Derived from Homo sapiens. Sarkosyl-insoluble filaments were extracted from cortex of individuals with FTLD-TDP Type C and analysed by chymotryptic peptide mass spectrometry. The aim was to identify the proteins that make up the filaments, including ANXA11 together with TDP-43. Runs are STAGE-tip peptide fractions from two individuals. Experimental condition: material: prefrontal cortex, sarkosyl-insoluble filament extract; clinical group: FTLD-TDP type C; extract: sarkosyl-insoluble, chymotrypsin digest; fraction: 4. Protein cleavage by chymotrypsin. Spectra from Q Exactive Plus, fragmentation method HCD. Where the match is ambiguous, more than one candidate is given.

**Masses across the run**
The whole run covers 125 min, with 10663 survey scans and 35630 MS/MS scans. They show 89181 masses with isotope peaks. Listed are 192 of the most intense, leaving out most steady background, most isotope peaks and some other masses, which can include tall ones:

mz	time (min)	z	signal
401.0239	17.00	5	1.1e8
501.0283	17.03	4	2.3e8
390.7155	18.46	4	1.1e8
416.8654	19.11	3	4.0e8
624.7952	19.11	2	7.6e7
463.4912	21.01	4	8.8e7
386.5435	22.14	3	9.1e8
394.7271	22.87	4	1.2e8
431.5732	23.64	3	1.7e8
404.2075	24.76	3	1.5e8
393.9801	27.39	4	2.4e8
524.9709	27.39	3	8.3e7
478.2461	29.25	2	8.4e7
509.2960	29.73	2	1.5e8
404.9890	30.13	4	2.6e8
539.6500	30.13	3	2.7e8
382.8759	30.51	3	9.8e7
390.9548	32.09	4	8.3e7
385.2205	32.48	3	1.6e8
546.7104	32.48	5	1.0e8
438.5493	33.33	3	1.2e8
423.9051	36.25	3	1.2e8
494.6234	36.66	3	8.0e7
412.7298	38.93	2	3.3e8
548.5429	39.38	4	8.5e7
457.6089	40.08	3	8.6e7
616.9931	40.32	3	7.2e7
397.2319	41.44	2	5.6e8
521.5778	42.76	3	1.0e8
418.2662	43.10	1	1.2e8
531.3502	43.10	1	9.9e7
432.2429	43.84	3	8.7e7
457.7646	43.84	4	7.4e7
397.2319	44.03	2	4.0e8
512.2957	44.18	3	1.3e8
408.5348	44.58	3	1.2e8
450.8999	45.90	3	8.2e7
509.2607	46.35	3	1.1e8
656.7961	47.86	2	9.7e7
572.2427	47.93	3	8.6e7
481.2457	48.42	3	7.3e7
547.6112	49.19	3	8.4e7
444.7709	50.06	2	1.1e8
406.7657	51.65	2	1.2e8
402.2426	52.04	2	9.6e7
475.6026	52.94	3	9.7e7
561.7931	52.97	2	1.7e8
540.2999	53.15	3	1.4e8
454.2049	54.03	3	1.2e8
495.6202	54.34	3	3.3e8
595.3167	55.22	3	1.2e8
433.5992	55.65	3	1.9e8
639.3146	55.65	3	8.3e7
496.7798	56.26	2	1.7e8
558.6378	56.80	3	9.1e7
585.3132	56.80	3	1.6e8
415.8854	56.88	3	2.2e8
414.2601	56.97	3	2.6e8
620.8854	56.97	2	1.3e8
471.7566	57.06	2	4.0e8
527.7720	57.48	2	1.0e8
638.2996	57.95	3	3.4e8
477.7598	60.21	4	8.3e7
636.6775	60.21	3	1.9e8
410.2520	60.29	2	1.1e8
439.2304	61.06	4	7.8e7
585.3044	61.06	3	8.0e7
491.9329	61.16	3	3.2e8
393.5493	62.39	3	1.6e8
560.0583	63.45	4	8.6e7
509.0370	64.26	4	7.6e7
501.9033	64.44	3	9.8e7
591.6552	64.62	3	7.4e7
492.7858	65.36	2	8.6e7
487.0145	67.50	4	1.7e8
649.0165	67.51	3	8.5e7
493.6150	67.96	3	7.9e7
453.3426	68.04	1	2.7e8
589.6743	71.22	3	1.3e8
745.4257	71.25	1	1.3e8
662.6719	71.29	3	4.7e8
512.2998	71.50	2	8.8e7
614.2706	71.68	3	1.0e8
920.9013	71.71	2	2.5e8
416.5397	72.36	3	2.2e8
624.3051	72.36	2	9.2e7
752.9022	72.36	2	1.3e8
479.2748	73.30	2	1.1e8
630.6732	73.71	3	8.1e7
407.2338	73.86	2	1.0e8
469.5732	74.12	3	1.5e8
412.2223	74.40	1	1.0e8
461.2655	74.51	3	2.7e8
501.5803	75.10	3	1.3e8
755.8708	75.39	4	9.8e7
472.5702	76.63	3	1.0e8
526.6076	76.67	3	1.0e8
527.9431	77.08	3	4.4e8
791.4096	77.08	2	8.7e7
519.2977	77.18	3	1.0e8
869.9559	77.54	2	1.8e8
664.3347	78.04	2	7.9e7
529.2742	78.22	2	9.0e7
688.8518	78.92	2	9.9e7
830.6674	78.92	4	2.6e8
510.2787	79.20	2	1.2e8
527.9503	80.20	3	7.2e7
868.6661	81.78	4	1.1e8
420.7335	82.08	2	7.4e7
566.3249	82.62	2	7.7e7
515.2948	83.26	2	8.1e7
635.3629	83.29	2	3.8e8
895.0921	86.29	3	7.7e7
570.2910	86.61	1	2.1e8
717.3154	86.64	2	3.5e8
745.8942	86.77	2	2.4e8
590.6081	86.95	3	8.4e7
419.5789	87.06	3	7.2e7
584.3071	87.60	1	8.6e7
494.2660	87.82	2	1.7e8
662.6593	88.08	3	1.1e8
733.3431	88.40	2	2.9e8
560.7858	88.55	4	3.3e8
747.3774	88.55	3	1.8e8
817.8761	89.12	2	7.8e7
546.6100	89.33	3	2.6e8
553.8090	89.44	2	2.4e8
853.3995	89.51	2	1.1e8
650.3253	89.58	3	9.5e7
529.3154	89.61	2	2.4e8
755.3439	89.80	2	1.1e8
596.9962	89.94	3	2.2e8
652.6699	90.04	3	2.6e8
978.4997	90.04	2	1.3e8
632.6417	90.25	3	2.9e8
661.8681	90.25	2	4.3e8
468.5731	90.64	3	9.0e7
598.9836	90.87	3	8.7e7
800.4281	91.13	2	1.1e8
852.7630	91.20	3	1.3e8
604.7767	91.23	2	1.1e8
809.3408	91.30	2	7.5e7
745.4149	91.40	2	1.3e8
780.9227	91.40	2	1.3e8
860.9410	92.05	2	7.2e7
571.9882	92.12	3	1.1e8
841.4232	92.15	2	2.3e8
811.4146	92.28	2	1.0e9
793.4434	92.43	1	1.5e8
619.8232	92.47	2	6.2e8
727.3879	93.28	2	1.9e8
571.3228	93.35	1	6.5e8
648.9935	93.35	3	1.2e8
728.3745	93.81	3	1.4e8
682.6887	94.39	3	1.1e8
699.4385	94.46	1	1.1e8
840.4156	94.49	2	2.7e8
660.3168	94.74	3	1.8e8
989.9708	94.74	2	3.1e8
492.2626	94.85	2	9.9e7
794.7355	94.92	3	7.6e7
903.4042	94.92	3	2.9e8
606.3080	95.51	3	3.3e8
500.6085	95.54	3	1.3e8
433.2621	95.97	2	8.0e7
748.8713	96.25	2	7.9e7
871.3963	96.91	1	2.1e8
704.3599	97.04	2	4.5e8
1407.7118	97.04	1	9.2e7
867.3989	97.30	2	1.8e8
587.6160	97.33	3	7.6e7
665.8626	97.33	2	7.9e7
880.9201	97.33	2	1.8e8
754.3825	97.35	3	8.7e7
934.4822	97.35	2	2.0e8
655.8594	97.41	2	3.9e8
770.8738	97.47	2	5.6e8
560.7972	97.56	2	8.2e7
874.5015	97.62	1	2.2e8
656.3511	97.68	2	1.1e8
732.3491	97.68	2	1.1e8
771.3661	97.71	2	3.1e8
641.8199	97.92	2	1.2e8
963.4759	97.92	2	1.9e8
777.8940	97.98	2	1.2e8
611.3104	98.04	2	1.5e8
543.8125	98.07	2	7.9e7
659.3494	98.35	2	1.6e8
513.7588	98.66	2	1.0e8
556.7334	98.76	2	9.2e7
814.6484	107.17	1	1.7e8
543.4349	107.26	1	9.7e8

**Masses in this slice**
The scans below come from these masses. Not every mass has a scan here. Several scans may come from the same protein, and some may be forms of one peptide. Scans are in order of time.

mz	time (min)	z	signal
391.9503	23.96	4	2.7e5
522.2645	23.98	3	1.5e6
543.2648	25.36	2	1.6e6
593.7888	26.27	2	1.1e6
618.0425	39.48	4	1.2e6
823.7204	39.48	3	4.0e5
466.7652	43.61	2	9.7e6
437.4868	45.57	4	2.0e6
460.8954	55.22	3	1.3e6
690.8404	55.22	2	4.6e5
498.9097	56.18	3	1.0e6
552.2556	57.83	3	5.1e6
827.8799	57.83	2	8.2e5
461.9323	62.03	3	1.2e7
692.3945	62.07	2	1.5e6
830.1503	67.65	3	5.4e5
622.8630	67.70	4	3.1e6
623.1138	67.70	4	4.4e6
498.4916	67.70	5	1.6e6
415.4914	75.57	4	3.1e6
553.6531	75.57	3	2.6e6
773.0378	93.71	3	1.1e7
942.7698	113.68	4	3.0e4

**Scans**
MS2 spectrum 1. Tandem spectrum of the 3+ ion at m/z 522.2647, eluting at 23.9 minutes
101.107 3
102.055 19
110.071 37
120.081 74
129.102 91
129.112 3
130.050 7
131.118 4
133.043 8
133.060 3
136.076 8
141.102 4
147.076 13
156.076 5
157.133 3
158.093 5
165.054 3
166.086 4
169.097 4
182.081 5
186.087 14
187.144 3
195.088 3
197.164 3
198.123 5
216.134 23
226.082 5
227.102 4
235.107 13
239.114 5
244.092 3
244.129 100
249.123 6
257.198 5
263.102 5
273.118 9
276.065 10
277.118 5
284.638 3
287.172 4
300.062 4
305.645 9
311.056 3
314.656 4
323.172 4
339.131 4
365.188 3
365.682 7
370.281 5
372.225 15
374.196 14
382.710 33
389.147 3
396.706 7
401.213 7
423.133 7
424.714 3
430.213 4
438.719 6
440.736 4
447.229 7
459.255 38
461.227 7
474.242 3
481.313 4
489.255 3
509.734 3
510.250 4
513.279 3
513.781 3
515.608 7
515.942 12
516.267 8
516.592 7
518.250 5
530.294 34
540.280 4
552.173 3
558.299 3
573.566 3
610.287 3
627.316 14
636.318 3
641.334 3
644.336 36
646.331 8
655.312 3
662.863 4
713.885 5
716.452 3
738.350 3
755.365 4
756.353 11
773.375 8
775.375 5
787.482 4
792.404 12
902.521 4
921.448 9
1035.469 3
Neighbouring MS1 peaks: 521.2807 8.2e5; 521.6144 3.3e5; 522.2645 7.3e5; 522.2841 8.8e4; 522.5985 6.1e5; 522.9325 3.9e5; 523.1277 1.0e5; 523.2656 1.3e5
Best match: KKIC[Carbamidomethyl]DFENASKPQ - secure
Source protein: Peroxisomal multifunctional enzyme type 2 (HSD17B4, P51659)
Peak identities: a1 = 101.107, immonium E = 102.055, immonium F = 120.081, b2^2 = 129.102, y1-NH3 = 130.050, immonium C(cam) = 133.043, y1 = 147.076, int NA-CO = 158.093, int NA = 186.087, int SK-H2O = 198.123, int SK = 216.134, int EN-H2O = 226.082, y2-NH3 = 227.102, int DF-CO = 235.107, int EN = 244.092, y2 = 244.129, int FE-CO = 249.123, b2 = 257.198, int DF = 263.102, int NAS = 273.118, int C[Carbamidomethyl]D = 276.065, int FE = 277.118, int ASK = 287.172, b5-NH3^2 = 314.656, b5^2 = 323.172, b3 = 370.281, y3 = 372.225, int IC[Carbamidomethyl]D = 389.147, b6^2 = 396.706, int NASK = 401.213, int C[Carbamidomethyl]DF = 423.133, y4 = 459.255, b7^2 = 461.227, b8-NH3^2 = 509.734, b4-NH3 = 513.279, parent-NH3^3 = 516.592, b8^2 = 518.250, y5 = 530.294, int C[Carbamidomethyl]DFE = 552.173, y6 = 644.336, y7-H2O = 755.365, y7-NH3 = 756.353, y7 = 773.375, b6-NH3 = 775.375, b6 = 792.404, b7 = 921.448, y9 = 1035.469

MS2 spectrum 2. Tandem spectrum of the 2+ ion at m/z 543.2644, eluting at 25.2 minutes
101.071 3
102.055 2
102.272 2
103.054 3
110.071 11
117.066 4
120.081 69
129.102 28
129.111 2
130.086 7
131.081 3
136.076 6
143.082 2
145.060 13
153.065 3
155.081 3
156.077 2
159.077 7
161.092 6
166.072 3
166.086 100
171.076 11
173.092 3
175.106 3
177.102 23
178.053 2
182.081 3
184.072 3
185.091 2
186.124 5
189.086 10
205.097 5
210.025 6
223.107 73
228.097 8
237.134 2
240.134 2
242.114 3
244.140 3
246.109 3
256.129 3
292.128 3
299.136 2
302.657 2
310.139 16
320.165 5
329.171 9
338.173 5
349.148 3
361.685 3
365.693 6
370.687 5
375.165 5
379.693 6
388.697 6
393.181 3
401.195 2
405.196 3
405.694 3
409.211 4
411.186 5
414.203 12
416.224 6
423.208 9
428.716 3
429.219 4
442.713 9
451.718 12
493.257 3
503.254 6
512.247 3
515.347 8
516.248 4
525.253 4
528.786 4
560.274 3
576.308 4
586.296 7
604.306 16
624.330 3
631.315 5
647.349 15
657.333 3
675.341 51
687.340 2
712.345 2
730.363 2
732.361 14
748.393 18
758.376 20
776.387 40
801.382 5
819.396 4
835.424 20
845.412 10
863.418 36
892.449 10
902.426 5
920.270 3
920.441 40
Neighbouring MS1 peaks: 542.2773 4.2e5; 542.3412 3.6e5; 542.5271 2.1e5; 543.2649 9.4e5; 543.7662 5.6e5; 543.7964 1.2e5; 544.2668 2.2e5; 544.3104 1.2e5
Best match: SRATSTATSGF - secure
Source protein: Peroxisomal multifunctional enzyme type 2 (HSD17B4, P51659)
Peak identities: int SG-CO = 117.066, immonium F = 120.081, int SG = 145.060, int AT-H2O = 155.081, int TS-CO = 161.092, y1 = 166.086, int TS-H2O = 171.076, int AT = 173.092, int TS = 189.086, y2-H2O = 205.097, y2 = 223.107, int TSG-H2O = 228.097, b2 = 244.140, int TSG = 246.109, y3-H2O = 292.128, b6^2 = 302.657, y3 = 310.139, b7-H2O^2 = 329.171, b7^2 = 338.173, b8-H2O^2 = 379.693, b8^2 = 388.697, y4 = 411.186, b4 = 416.224, b9-H2O^2 = 423.208, b10-H2O^2 = 451.718, b5 = 503.254, a6 = 576.308, b6-H2O = 586.296, b6 = 604.306, a7 = 647.349, b7-H2O = 657.333, b7 = 675.341, a8 = 748.393, b8-H2O = 758.376, b8 = 776.387, a9 = 835.424, b9-H2O = 845.412, b9 = 863.418, a10 = 892.449, b10-H2O = 902.426, b10 = 920.441

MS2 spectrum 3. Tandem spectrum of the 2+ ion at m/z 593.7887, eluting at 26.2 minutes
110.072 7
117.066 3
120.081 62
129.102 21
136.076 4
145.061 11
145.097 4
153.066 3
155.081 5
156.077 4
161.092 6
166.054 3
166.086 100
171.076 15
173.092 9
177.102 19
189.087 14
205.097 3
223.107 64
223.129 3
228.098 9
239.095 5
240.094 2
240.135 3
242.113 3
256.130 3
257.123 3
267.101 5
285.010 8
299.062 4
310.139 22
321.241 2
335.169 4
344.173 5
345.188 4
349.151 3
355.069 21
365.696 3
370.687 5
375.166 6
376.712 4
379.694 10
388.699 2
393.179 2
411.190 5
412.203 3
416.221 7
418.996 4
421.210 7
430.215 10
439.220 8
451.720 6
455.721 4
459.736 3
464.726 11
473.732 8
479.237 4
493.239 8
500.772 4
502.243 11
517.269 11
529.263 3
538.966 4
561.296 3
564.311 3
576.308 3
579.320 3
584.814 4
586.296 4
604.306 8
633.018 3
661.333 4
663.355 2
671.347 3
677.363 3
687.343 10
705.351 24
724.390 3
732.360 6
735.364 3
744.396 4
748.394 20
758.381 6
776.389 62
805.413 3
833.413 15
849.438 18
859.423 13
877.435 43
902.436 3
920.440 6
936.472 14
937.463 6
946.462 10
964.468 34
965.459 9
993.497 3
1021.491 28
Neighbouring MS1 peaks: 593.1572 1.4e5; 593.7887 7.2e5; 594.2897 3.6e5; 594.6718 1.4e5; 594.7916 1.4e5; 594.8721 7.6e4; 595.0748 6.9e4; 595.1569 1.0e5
Relative to scan 2, this peptide measures about 101.05 Da heavier. The peaks in common include scan 2's y1, y2, y3 and y4. Moved by the same mass: scan 2's b2 to 345.188 (b3 here), b4 to 517.269 (b5 here), b5 to 604.306 (b6 here), b6 to 705.351 (b7 here), b7 to 776.389 (b8 here).
Best match: TSRATSTATSGF - secure
Source protein: Peroxisomal multifunctional enzyme type 2 (HSD17B4, P51659)
Peak identities: int SG-CO = 117.066, immonium F = 120.081, int SG = 145.061, int AT-CO = 145.097, int AT-H2O = 155.081, a2 = 161.092, y1 = 166.086, b2-H2O = 171.076, int AT = 173.092, b2 = 189.087, y2-H2O = 205.097, y2 = 223.107, y3 = 310.139, b7-H2O^2 = 344.173, b3 = 345.188, b8-H2O^2 = 379.694, b8^2 = 388.699, y4-H2O = 393.179, y4 = 411.190, b4 = 416.221, b9-H2O^2 = 430.215, b9^2 = 439.220, b10-H2O^2 = 473.732, b11-H2O^2 = 502.243, b5 = 517.269, a6 = 576.308, b6-H2O = 586.296, b6 = 604.306, b7-H2O = 687.343, b7 = 705.351, a8 = 748.394, b8-H2O = 758.381, b8 = 776.389, a9 = 849.438, b9-H2O = 859.423, b9 = 877.435, a10 = 936.472, b10-H2O = 946.462, b10 = 964.468, a11 = 993.497, b11 = 1021.491

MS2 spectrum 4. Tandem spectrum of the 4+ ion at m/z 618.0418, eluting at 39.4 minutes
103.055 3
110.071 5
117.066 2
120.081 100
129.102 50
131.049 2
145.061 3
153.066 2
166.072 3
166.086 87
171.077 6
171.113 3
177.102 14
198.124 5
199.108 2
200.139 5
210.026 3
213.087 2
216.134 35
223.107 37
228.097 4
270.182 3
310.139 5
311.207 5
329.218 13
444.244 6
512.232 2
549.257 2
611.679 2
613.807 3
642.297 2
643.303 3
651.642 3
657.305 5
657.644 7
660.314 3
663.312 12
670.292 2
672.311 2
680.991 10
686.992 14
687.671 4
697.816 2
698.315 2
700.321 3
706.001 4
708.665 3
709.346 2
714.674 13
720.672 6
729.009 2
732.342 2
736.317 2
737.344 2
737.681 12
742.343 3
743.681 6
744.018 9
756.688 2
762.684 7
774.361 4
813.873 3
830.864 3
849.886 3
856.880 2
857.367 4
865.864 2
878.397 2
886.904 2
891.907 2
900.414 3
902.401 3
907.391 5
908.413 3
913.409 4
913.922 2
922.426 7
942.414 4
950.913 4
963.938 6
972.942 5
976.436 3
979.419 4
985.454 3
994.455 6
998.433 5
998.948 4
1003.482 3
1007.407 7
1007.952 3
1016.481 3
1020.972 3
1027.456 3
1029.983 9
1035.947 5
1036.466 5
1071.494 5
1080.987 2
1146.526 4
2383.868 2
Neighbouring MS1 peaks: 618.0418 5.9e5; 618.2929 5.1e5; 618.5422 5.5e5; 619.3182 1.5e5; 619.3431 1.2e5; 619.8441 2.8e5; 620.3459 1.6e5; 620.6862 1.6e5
Against scan 3, the neutral mass is about 1282.58 Da heavier. Recurring here: scan 3's y1, y2 and y3. Shifted by that mass, divided by the ion's charge: that scan's b8^2 to 1029.983 (b21^2 here).
Best match: SKIDSEGGVSAN[Deamidated]HTSRATSTATSGF - probable
Source protein: Peroxisomal multifunctional enzyme type 2 (HSD17B4, P51659)
Peak identities: immonium H = 110.071, int SG-CO = 117.066, immonium F = 120.081, int SG = 145.061, y1 = 166.086, b2-H2O = 198.124, b2-NH3 = 199.108, b2 = 216.134, y2 = 223.107, y3 = 310.139, b3-H2O = 311.207, b3 = 329.218, b4 = 444.244, b13^2 = 642.297, b6 = 660.314, b20^3 = 663.312, b21^3 = 686.992, b7-NH3 = 700.321, b22^3 = 720.672, b8 = 774.361, b18-NH3^2 = 891.907, b20-H2O^2 = 985.454, b20^2 = 994.455, b21-H2O^2 = 1020.972, b21^2 = 1029.983, b22-H2O^2 = 1071.494, b12 = 1146.526

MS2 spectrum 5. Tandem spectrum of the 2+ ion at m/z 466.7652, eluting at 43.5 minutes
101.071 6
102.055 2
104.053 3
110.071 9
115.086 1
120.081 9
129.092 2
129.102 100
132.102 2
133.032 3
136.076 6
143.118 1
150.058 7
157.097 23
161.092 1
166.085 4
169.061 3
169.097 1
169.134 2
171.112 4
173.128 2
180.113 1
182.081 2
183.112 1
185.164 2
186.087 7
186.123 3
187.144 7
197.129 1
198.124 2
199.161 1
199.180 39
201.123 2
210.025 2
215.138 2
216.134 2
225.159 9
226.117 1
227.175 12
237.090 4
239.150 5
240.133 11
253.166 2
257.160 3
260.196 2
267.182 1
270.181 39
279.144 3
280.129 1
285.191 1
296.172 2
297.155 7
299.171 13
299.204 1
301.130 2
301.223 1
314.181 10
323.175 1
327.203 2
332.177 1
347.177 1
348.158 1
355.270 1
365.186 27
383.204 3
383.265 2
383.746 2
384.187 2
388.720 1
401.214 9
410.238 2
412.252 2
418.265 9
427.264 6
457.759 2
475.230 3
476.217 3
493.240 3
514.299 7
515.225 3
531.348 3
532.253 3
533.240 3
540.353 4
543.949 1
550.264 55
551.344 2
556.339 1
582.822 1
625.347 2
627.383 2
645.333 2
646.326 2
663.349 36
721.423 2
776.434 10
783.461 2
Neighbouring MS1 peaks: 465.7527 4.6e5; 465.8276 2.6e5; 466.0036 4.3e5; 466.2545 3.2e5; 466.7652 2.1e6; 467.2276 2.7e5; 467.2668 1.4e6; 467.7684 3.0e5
Best match: GVIIGQKSM - secure
Source protein: Peroxisomal multifunctional enzyme type 2 (HSD17B4, P51659)
Peak identities: immonium Q = 101.071, immonium M = 104.053, a2 = 129.102, int IG-CO = 143.118, y1 = 150.058, b2 = 157.097, int IG = 171.112, int GQ = 186.087, int KS-H2O = 198.124, int II-CO = 199.180, int KS = 216.134, int II = 227.175, y2 = 237.090, int QK = 257.160, b3 = 270.181, int IGQ = 299.171, int GQK = 314.181, y6-H2O^2 = 323.175, y6^2 = 332.177, y3-H2O = 347.177, y3-NH3 = 348.158, a4 = 355.270, y3 = 365.186, b4 = 383.265, y7^2 = 388.720, int GQKS = 401.214, int IIGQ = 412.252, int IGQK = 427.264, parent-H2O^2 = 457.759, y4-H2O = 475.230, y4-NH3 = 476.217, y4 = 493.240, y5-H2O = 532.253, y5-NH3 = 533.240, y5 = 550.264, y6-H2O = 645.333, y6-NH3 = 646.326, y6 = 663.349, y7 = 776.434

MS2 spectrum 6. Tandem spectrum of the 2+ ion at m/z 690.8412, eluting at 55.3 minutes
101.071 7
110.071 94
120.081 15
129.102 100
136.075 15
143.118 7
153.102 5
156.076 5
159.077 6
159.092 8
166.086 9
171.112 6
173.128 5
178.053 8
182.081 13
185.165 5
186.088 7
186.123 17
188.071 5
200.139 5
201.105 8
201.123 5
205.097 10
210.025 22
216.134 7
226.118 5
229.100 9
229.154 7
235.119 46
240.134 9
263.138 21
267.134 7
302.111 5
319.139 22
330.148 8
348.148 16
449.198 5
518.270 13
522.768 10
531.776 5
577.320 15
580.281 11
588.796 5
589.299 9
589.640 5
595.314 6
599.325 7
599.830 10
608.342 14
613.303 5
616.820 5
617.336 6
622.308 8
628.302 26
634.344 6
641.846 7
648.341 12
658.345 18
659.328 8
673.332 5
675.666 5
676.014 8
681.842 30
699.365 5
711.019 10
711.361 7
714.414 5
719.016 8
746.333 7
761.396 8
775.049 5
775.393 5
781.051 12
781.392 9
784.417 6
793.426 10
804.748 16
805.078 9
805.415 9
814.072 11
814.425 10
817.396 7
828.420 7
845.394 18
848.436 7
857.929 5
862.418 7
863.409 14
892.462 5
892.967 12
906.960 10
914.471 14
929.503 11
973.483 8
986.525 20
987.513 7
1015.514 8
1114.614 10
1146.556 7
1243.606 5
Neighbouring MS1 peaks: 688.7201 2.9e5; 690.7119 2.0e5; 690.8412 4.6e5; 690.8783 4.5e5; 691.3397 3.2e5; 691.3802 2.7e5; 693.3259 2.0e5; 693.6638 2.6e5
Best match: HPMTPEAVKANW - secure
Source protein: Peroxisomal multifunctional enzyme type 2 (HSD17B4, P51659)
Peak identities: immonium H = 110.071, immonium W = 159.092, y1 = 205.097, b2 = 235.119, y2-NH3 = 302.111, y2 = 319.139, int PMT = 330.148, b3-H2O = 348.148, b4-H2O = 449.198, y4 = 518.270, b10-H2O^2 = 522.768, b10^2 = 531.776, b11-NH3^2 = 580.281, b11^2 = 588.796, y11-H2O^2 = 613.303, y5 = 617.336, y11^2 = 622.308, parent-H2O^2 = 681.842, b7-H2O = 746.333, b8-H2O = 845.394, b8 = 863.409, y8 = 914.471, b9-H2O = 973.483, y9 = 1015.514, y10 = 1146.556, y11 = 1243.606

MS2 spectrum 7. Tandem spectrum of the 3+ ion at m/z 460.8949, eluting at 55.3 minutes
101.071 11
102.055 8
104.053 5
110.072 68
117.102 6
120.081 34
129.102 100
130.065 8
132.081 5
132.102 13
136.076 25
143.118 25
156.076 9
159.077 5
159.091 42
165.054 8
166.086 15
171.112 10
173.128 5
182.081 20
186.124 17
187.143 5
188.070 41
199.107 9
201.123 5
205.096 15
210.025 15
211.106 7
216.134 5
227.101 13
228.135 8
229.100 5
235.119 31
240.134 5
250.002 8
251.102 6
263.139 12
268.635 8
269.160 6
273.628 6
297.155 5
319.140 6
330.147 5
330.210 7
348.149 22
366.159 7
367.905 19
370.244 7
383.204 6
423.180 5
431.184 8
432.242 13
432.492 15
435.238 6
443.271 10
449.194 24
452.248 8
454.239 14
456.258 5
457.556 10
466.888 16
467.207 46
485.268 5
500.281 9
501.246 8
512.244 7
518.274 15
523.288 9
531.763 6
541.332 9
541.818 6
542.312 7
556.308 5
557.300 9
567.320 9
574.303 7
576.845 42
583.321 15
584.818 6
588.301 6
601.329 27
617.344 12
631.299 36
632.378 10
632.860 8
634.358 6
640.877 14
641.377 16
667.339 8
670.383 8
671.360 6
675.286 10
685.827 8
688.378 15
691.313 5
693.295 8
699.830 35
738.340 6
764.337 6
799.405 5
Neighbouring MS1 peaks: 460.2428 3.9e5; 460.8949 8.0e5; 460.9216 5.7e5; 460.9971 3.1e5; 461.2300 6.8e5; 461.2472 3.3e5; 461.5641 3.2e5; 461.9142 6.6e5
The same neutral mass as scan 6, in a different charge state and at about the same time. The peaks in common include scan 6's b2, y1, y2, y4 and y5.
Best match: HPMTPEAVKANW - secure
Source protein: Peroxisomal multifunctional enzyme type 2 (HSD17B4, P51659)
Peak identities: immonium E = 102.055, immonium M = 104.053, immonium H = 110.072, immonium W = 159.091, y1 = 205.096, b2 = 235.119, b5-H2O^2 = 273.628, y2 = 319.140, int PMT = 330.147, b3-H2O = 348.149, b3 = 366.159, int AVKA = 370.244, b4-H2O = 449.194, b4 = 467.207, y4-NH3 = 501.246, y4 = 518.274, y5 = 617.344, y6-NH3 = 671.360, b6-H2O = 675.286, y6 = 688.378, b6 = 693.295, b7 = 764.337, y7-H2O = 799.405

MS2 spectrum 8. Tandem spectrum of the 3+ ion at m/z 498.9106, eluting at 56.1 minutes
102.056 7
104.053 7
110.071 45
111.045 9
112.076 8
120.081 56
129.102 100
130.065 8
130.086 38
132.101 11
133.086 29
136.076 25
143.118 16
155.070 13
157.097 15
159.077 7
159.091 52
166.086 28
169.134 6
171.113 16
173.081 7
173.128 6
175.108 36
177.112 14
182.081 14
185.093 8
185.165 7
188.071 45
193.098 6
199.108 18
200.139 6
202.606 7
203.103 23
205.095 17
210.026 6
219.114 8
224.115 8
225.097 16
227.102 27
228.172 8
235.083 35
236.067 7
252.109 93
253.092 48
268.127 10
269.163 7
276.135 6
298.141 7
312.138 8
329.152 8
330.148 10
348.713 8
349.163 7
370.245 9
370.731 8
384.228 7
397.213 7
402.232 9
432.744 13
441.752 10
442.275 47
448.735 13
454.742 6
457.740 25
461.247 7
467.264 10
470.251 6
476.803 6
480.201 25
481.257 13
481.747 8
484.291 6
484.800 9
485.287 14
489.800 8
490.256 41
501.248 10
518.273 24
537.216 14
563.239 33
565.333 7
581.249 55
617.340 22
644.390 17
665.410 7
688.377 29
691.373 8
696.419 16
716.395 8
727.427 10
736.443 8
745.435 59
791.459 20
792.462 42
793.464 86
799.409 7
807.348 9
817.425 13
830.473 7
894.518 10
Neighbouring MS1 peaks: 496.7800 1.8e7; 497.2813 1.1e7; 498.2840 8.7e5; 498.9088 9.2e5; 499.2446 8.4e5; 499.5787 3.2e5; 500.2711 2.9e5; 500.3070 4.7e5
Compared with scan 6, the neutral mass is about 114.04 Da heavier. The peaks in common include that scan's y1, y4 and y5. Shifted by that mass: that scan's b2 to 349.163 (b3 here).
Best match: NHPMTPEAVKANW - secure
Source protein: Peroxisomal multifunctional enzyme type 2 (HSD17B4, P51659)
Peak identities: immonium E = 102.056, immonium M = 104.053, immonium H = 110.071, immonium W = 159.091, y1 = 205.095, a2 = 224.115, b2-NH3 = 235.083, b2 = 252.109, int PEA = 298.141, int PMT-H2O = 312.138, int PMT = 330.148, b3 = 349.163, int AVKA = 370.245, y8-H2O^2 = 448.735, y8^2 = 457.740, b4 = 480.201, y4-NH3 = 501.248, y4 = 518.273, b5-H2O = 563.239, b5 = 581.249, y5 = 617.340, y6 = 688.377, y7-H2O = 799.409, b7 = 807.348, y7 = 817.425

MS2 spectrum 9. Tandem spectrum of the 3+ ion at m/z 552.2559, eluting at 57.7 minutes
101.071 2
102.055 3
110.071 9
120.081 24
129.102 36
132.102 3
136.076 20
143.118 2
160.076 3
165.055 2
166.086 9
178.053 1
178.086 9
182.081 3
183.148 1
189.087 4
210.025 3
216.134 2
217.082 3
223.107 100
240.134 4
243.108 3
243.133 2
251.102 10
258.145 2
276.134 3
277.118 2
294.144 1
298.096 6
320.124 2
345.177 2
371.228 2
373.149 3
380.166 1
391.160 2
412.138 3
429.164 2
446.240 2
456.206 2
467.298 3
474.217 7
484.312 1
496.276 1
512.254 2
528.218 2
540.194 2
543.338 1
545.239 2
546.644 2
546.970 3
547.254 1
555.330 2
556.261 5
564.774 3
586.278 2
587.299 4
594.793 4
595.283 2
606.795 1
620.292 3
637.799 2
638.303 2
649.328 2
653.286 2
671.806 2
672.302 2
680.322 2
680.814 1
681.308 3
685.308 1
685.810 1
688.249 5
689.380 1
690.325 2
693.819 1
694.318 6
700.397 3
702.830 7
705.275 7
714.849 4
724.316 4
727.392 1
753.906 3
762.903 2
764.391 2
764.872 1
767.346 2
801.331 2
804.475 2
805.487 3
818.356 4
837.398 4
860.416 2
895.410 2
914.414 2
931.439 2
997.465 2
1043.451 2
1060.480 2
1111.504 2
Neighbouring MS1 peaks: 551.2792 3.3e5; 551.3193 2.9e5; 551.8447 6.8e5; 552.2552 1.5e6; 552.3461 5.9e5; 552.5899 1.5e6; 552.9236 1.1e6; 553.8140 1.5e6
Best match: SYSEKELIC[Carbamidomethyl]HNQF - secure
Source protein: Peroxisomal multifunctional enzyme type 2 (HSD17B4, P51659)
Peak identities: immonium Q = 101.071, immonium E = 102.055, immonium H = 110.071, immonium F = 120.081, immonium Y = 136.076, y1 = 166.086, int SE-CO = 189.087, int SE = 217.082, a2 = 223.107, int EK-H2O = 240.134, int NQ = 243.108, int EL = 243.133, b2 = 251.102, int EK = 258.145, y2-H2O = 276.134, y2-NH3 = 277.118, y2 = 294.144, int C[Carbamidomethyl]H = 298.096, b3-H2O = 320.124, int SEK = 345.177, int KEL = 371.228, int HNQ = 380.166, y3-NH3 = 391.160, int C[Carbamidomethyl]HN = 412.138, int SEKE = 474.217, int KELI = 484.312, y4-NH3 = 528.218, int C[Carbamidomethyl]HNQ = 540.194, y4 = 545.239, y9-NH3^2 = 586.278, y9^2 = 594.793, b11-H2O^2 = 672.302, b11^2 = 681.308, y5-NH3 = 688.249, y11-H2O^2 = 693.819, y11-NH3^2 = 694.318, y11^2 = 702.830, y5 = 705.275, b6 = 724.316, y6-NH3 = 801.331, y6 = 818.356, b7 = 837.398, y7-NH3 = 914.414, y7 = 931.439, y8-NH3 = 1043.451, y8 = 1060.480

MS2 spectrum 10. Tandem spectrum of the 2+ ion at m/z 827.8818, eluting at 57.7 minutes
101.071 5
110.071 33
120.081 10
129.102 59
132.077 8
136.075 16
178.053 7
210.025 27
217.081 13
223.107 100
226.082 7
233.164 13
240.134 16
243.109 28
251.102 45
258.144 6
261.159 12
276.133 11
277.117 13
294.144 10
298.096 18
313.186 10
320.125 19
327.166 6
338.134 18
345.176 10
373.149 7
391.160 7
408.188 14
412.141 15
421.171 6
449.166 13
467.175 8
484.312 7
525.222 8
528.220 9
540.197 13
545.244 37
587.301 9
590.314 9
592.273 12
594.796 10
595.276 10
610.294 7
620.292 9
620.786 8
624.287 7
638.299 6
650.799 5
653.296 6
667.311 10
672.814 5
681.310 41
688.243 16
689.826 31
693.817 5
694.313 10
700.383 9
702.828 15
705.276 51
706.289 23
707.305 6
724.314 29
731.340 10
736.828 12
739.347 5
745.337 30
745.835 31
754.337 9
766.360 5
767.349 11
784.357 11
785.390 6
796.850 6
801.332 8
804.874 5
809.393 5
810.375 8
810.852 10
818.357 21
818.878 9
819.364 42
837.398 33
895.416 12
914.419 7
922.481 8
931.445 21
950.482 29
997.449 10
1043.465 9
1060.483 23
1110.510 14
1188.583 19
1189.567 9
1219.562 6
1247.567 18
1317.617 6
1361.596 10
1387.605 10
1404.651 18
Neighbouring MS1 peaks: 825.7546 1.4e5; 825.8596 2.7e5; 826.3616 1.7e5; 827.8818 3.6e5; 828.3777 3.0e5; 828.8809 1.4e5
The same neutral mass as scan 9, in a different charge state and at about the same time. Recurring here: scan 9's y2, y4, y5, y6, y7, y8, y9^2 and y11^2.
Best match: SYSEKELIC[Carbamidomethyl]HNQF - secure
Source protein: Peroxisomal multifunctional enzyme type 2 (HSD17B4, P51659)
Peak identities: immonium Q = 101.071, immonium H = 110.071, immonium F = 120.081, immonium Y = 136.075, int SE = 217.081, a2 = 223.107, int EK-H2O = 240.134, int NQ = 243.109, b2 = 251.102, int EK = 258.144, y2-H2O = 276.133, y2-NH3 = 277.117, y2 = 294.144, int C[Carbamidomethyl]H = 298.096, b3-H2O = 320.125, int SEK-H2O = 327.166, b3 = 338.134, int SEK = 345.176, y3-NH3 = 391.160, y3 = 408.188, int C[Carbamidomethyl]HN = 412.141, b4-H2O = 449.166, b4 = 467.175, int KELI = 484.312, int IC[Carbamidomethyl]HN = 525.222, y4-NH3 = 528.220, int C[Carbamidomethyl]HNQ = 540.197, y4 = 545.244, y9^2 = 594.796, b5 = 595.276, b10^2 = 624.287, y10-NH3^2 = 650.799, b11^2 = 681.310, y5-NH3 = 688.243, y11-H2O^2 = 693.817, y11-NH3^2 = 694.313, y11^2 = 702.828, y5 = 705.276, b6 = 724.314, b12-NH3^2 = 736.828, b12^2 = 745.337, b12^2 M+1 = 745.835, y12^2 = 784.357, y6-NH3 = 801.332, y6 = 818.357, parent-H2O^2 = 818.878, parent-NH3^2 = 819.364, b7 = 837.398, y7-NH3 = 914.419, a8 = 922.481, y7 = 931.445, b8 = 950.482, y8-NH3 = 1043.465, y8 = 1060.483, b9 = 1110.510, y9 = 1188.583, b10 = 1247.567, y10 = 1317.617, b11 = 1361.596, y11 = 1404.651

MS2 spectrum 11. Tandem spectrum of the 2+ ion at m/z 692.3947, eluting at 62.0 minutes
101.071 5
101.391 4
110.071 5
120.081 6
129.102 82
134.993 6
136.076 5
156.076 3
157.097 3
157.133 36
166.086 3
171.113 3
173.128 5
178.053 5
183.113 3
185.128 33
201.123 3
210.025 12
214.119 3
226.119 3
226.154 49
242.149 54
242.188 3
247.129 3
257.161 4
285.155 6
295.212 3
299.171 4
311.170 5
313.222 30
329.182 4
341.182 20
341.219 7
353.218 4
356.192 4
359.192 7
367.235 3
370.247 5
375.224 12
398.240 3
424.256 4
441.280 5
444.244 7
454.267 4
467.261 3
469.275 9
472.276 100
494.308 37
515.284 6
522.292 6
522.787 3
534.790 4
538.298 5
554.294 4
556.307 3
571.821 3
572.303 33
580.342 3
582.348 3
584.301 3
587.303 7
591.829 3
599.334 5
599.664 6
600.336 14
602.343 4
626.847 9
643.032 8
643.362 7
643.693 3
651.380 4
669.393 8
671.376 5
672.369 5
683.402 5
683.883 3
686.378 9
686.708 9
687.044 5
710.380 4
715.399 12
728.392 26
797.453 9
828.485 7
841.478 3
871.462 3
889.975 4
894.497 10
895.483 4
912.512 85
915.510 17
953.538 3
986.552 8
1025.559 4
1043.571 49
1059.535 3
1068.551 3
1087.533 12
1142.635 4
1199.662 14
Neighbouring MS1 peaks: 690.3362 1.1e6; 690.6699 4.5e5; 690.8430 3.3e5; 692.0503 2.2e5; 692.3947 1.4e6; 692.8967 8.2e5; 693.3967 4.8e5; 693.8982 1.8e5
Best match: ALGVGASIKDPKDL - secure
Source protein: Peroxisomal multifunctional enzyme type 2 (HSD17B4, P51659)
Peak identities: int GV-CO = 129.102, int GV = 157.097, a2 = 157.133, int LG = 171.113, int SI-CO = 173.128, int SI-H2O = 183.113, b2 = 185.128, int SI = 201.123, int GVG = 214.119, int PK = 226.154, b3 = 242.149, int IK = 242.188, y2 = 247.129, int GVGA = 285.155, a4 = 313.222, int GASI = 329.182, int KDP = 341.182, b4 = 341.219, a5 = 370.247, y3 = 375.224, b5 = 398.240, a6 = 441.280, int SIKD = 444.244, y4-H2O = 454.267, b6 = 469.275, y4 = 472.276, y10^2 = 522.292, b7-H2O = 538.298, b7 = 556.307, y11^2 = 571.821, y5 = 587.303, y12^2 = 600.336, b13^2 = 626.847, b8-H2O = 651.380, b8 = 669.393, parent-NH3^2 = 683.883, y6 = 715.399, y7 = 828.485, b10-H2O = 894.497, b10-NH3 = 895.483, b10 = 912.512, y8 = 915.510, y9 = 986.552, y10-H2O = 1025.559, y10 = 1043.571, y11 = 1142.635, y12 = 1199.662

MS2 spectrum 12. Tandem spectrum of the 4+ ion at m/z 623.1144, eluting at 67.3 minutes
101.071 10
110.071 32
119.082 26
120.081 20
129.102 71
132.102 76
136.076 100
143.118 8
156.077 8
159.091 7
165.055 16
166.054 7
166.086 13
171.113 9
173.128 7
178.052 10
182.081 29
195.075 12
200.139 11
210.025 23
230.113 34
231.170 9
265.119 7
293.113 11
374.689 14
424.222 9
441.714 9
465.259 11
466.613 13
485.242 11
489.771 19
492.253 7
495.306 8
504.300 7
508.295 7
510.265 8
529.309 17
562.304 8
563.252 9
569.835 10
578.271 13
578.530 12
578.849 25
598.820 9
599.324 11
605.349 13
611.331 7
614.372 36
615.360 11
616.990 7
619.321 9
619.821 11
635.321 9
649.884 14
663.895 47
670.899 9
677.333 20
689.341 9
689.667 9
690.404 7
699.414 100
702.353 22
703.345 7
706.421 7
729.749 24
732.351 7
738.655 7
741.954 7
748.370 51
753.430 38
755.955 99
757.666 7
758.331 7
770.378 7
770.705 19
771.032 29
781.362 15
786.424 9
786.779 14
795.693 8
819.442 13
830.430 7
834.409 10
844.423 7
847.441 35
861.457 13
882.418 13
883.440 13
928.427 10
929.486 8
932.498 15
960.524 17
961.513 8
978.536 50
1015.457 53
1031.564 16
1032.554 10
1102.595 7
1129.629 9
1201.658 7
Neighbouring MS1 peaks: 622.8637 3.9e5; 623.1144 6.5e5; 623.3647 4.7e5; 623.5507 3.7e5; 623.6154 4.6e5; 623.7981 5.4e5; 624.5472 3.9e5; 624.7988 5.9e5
Best match: GGKRTSDKVKVAVAIPNRPPDAVL with an M+1 precursor - secure
Source protein: Peroxisomal multifunctional enzyme type 2 (HSD17B4, P51659)
Peak identities: y1 = 132.102, y2 = 231.170, b9^2 = 465.259, b14^3 = 466.613, y9^2 = 489.771, b15^3 = 504.300, b10^2 = 529.309, b11-H2O^2 = 569.835, b11^2 = 578.849, b12-H2O^2 = 605.349, y6 = 611.331, b13^2 = 663.895, int PNRPPD = 677.333, b14-H2O^2 = 690.404, b14^2 = 699.414, b7 = 702.353, b21^3 = 729.749, b22^3 = 753.430, b15^2 = 755.955, y9-H2O = 960.524, y9-NH3 = 961.513, y9 = 978.536, b22^2 = 1129.629

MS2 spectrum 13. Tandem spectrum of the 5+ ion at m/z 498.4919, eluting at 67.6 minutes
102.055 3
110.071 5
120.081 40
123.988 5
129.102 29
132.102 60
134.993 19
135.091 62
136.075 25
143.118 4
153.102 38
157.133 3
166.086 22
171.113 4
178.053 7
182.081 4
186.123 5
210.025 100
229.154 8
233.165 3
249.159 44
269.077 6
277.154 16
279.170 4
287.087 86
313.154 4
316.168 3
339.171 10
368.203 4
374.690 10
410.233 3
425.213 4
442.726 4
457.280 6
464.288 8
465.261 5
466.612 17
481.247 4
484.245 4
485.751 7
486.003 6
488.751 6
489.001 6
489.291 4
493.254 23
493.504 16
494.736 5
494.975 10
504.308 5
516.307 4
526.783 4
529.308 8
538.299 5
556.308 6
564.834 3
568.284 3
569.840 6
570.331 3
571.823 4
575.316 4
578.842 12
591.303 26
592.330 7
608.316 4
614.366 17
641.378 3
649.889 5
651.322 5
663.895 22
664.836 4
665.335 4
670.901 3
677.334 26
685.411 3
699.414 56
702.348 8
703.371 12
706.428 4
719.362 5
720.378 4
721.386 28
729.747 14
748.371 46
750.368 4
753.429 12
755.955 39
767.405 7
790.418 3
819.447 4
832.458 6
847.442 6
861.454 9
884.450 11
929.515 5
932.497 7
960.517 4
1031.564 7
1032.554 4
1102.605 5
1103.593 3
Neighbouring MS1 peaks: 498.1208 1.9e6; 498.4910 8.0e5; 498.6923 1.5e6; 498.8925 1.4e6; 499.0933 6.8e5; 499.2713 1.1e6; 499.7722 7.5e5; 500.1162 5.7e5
Best match: GGKRTSDKVKVAVAIPNRPPDAVL - probable
Source protein: Peroxisomal multifunctional enzyme type 2 (HSD17B4, P51659)
Peak identities: y1 = 132.102, int PNR = 368.203, b9^2 = 465.261, b14^3 = 466.612, b15^3 = 504.308, b10^2 = 529.308, b11-H2O^2 = 569.840, b11-NH3^2 = 570.331, b11^2 = 578.842, b12^2 = 614.366, b13^2 = 663.895, int PNRPPD = 677.334, b14^2 = 699.414, b7 = 702.348, b21^3 = 729.747, b22^3 = 753.429, b15^2 = 755.955, b9 = 929.515, y9-H2O = 960.517

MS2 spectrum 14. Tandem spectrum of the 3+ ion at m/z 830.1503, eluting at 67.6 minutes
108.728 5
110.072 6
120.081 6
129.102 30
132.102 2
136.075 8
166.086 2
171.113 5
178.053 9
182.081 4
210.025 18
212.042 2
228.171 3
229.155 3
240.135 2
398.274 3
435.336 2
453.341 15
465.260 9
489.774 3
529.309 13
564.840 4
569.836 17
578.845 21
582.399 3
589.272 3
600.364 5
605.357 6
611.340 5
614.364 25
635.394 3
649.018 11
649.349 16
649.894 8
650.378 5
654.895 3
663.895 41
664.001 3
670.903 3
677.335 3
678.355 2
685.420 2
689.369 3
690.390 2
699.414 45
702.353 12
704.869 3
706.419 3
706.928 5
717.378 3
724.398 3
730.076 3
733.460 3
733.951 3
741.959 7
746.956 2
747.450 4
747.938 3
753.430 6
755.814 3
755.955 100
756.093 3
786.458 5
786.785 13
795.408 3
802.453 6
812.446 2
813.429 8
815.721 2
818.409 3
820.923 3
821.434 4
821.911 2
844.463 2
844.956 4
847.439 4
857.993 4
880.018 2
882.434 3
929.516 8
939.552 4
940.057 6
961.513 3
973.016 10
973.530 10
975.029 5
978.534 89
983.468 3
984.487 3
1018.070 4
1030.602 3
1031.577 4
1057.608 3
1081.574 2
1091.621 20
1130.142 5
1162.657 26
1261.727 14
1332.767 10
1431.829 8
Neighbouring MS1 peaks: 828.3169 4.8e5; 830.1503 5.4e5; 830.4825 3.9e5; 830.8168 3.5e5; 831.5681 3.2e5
The same neutral mass as scan 13, at another charge and at about the same time. The peaks in common include scan 13's b9^2, b10^2, b11^2, b12^2, b13^2, b14^2, b15^2 and y1.
Best match: GGKRTSDKVKVAVAIPNRPPDAVL - probable
Source protein: Peroxisomal multifunctional enzyme type 2 (HSD17B4, P51659)
Peak identities: y1 = 132.102, int VA = 171.113, int KV = 228.171, int VKVA = 398.274, b9^2 = 465.260, y9^2 = 489.774, b10^2 = 529.309, b11-H2O^2 = 569.836, b11^2 = 578.845, b12-H2O^2 = 605.357, y6 = 611.340, b12^2 = 614.364, b13-H2O^2 = 654.895, b13^2 = 663.895, int PNRPPD = 677.335, b14^2 = 699.414, b7 = 702.353, b15-H2O^2 = 746.956, b15-NH3^2 = 747.450, b15^2 = 755.955, b8-H2O = 812.446, b8-NH3 = 813.429, b9 = 929.516, b18^2 = 939.552, b18^2 M+1 = 940.057, y9-NH3 = 961.513, y9 = 978.534, b10 = 1057.608, y10 = 1091.621, y11 = 1162.657, y12 = 1261.727, y13 = 1332.767, y14 = 1431.829

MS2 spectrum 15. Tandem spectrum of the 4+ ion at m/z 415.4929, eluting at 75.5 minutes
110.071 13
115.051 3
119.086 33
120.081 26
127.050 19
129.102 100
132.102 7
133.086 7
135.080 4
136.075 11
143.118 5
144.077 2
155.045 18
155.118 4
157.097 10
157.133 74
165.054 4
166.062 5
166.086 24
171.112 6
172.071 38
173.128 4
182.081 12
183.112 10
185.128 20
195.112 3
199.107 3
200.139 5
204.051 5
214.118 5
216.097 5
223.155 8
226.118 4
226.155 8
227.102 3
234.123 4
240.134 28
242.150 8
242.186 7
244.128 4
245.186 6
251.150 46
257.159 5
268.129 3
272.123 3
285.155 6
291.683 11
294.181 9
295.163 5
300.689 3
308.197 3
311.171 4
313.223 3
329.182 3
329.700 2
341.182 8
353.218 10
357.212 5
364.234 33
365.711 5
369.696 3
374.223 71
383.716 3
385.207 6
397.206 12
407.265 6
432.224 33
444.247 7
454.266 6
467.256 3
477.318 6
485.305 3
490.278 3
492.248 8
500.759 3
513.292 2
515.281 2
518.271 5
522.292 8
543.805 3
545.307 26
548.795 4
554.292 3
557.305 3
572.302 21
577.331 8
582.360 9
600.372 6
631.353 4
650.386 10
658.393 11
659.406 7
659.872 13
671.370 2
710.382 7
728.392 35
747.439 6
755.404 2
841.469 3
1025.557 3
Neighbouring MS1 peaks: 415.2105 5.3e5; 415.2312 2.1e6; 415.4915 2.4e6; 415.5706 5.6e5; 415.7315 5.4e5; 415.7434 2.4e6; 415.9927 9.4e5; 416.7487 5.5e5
Against scan 11, the neutral mass is about 275.17 Da heavier. Recurring here: scan 11's b2 and b3. Moved by the same mass, divided by the ion's charge: that scan's y2 to 522.292 (y4 here), y3 to 650.386 (y5 here), y4 to 747.439 (y6 here), y10^2 to 659.872 (y12^2 here).
Best match: ALGVGASIKDPKDLKF - secure
Source protein: Peroxisomal multifunctional enzyme type 2 (HSD17B4, P51659)
Peak identities: immonium F = 120.081, a2 = 157.133, y1 = 166.086, b2 = 185.128, int GVG = 214.118, int GAS = 216.097, b3 = 242.150, int GVGA = 285.155, y2 = 294.181, int GASI = 329.182, int KDP = 341.182, int IKD = 357.212, y6-NH3^2 = 365.711, y6^2 = 374.223, y3 = 407.265, int SIKD = 444.247, int IKDP = 454.266, int KDLK = 485.305, y4 = 522.292, int PKDLK = 582.360, y5 = 650.386, y12^2 = 659.872, y6 = 747.439

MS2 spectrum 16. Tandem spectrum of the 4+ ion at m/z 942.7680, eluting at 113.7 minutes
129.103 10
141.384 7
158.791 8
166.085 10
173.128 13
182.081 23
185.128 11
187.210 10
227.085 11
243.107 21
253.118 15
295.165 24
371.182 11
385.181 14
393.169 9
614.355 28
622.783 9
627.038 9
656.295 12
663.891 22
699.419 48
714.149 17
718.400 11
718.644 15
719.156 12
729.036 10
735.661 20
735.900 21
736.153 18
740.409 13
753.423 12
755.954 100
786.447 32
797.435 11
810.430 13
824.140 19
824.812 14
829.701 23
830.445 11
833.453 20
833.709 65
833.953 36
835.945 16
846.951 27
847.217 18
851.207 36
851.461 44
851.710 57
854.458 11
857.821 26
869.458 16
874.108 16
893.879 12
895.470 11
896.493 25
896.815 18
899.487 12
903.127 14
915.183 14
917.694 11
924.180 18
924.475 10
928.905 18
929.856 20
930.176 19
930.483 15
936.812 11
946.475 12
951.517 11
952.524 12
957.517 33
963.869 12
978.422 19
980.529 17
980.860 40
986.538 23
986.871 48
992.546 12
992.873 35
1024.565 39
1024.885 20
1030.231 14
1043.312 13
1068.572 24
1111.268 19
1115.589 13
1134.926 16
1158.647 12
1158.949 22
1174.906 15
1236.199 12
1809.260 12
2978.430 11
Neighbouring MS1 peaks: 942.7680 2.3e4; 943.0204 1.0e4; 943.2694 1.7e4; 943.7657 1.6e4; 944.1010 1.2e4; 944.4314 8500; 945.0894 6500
Best match: GGKRTSDKVKVAVAIPNRPPDAVLTDTTSLNQAALY with an M+1 precursor - favoured / GGKRTSDKVKVAVAIPN[Deamidated]RPPDAVLTDTTSLNQAALY - outside chance
Source protein: Peroxisomal multifunctional enzyme type 2 (HSD17B4, P51659)
Peak identities for the leading candidate: y1 = 182.081, y2 = 295.165, int NQAA = 385.181, b12^2 = 614.355, b13^2 = 663.891, b14^2 = 699.419, b22^3 = 753.423, b15^2 = 755.954, b23^3 = 786.447, b24^3 = 824.140, b8 = 830.445, b25^3 = 857.821, b27^3 = 929.856, b29^3 = 992.546, b29^3 M+1 = 992.873, b30^3 = 1030.231

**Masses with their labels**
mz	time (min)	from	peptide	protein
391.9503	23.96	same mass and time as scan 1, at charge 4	KKIC[Carbamidomethyl]DFENASKPQ	HSD17B4
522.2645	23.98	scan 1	KKIC[Carbamidomethyl]DFENASKPQ	HSD17B4
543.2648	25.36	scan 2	SRATSTATSGF	HSD17B4
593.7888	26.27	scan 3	TSRATSTATSGF	HSD17B4
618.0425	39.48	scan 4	SKIDSEGGVSAN[Deamidated]HTSRATSTATSGF	HSD17B4
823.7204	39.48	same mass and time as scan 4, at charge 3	SKIDSEGGVSAN[Deamidated]HTSRATSTATSGF	HSD17B4
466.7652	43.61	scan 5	GVIIGQKSM	HSD17B4
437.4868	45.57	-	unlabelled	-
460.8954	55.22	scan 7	HPMTPEAVKANW	HSD17B4
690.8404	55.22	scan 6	HPMTPEAVKANW	HSD17B4
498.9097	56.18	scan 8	NHPMTPEAVKANW	HSD17B4
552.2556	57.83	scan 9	SYSEKELIC[Carbamidomethyl]HNQF	HSD17B4
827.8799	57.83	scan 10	SYSEKELIC[Carbamidomethyl]HNQF	HSD17B4
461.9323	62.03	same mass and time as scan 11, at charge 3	ALGVGASIKDPKDL	HSD17B4
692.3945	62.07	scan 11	ALGVGASIKDPKDL	HSD17B4
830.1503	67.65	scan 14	GGKRTSDKVKVAVAIPNRPPDAVL	HSD17B4
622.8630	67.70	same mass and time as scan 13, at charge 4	GGKRTSDKVKVAVAIPNRPPDAVL	HSD17B4
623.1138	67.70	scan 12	GGKRTSDKVKVAVAIPNRPPDAVL with an M+1 precursor	HSD17B4
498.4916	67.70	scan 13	GGKRTSDKVKVAVAIPNRPPDAVL	HSD17B4
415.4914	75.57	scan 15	ALGVGASIKDPKDLKF	HSD17B4
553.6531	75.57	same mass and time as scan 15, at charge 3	ALGVGASIKDPKDLKF	HSD17B4
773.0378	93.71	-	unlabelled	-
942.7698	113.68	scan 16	GGKRTSDKVKVAVAIPNRPPDAVLTDTTSLNQAALY with an M+1 precursor (uncertain)	HSD17B4

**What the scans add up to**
- Scans 1, 2, 3, 4, 5, 6, 7, 8, 9, 10, 11, 12, 13, 14, 15 and 16: 12 peptides of Peroxisomal multifunctional enzyme type 2 (HSD17B4, P51659). These scans cover residues 261-286, 300-324, 348-363, 378-386, 447-459 and 470-505 of its 736 residues.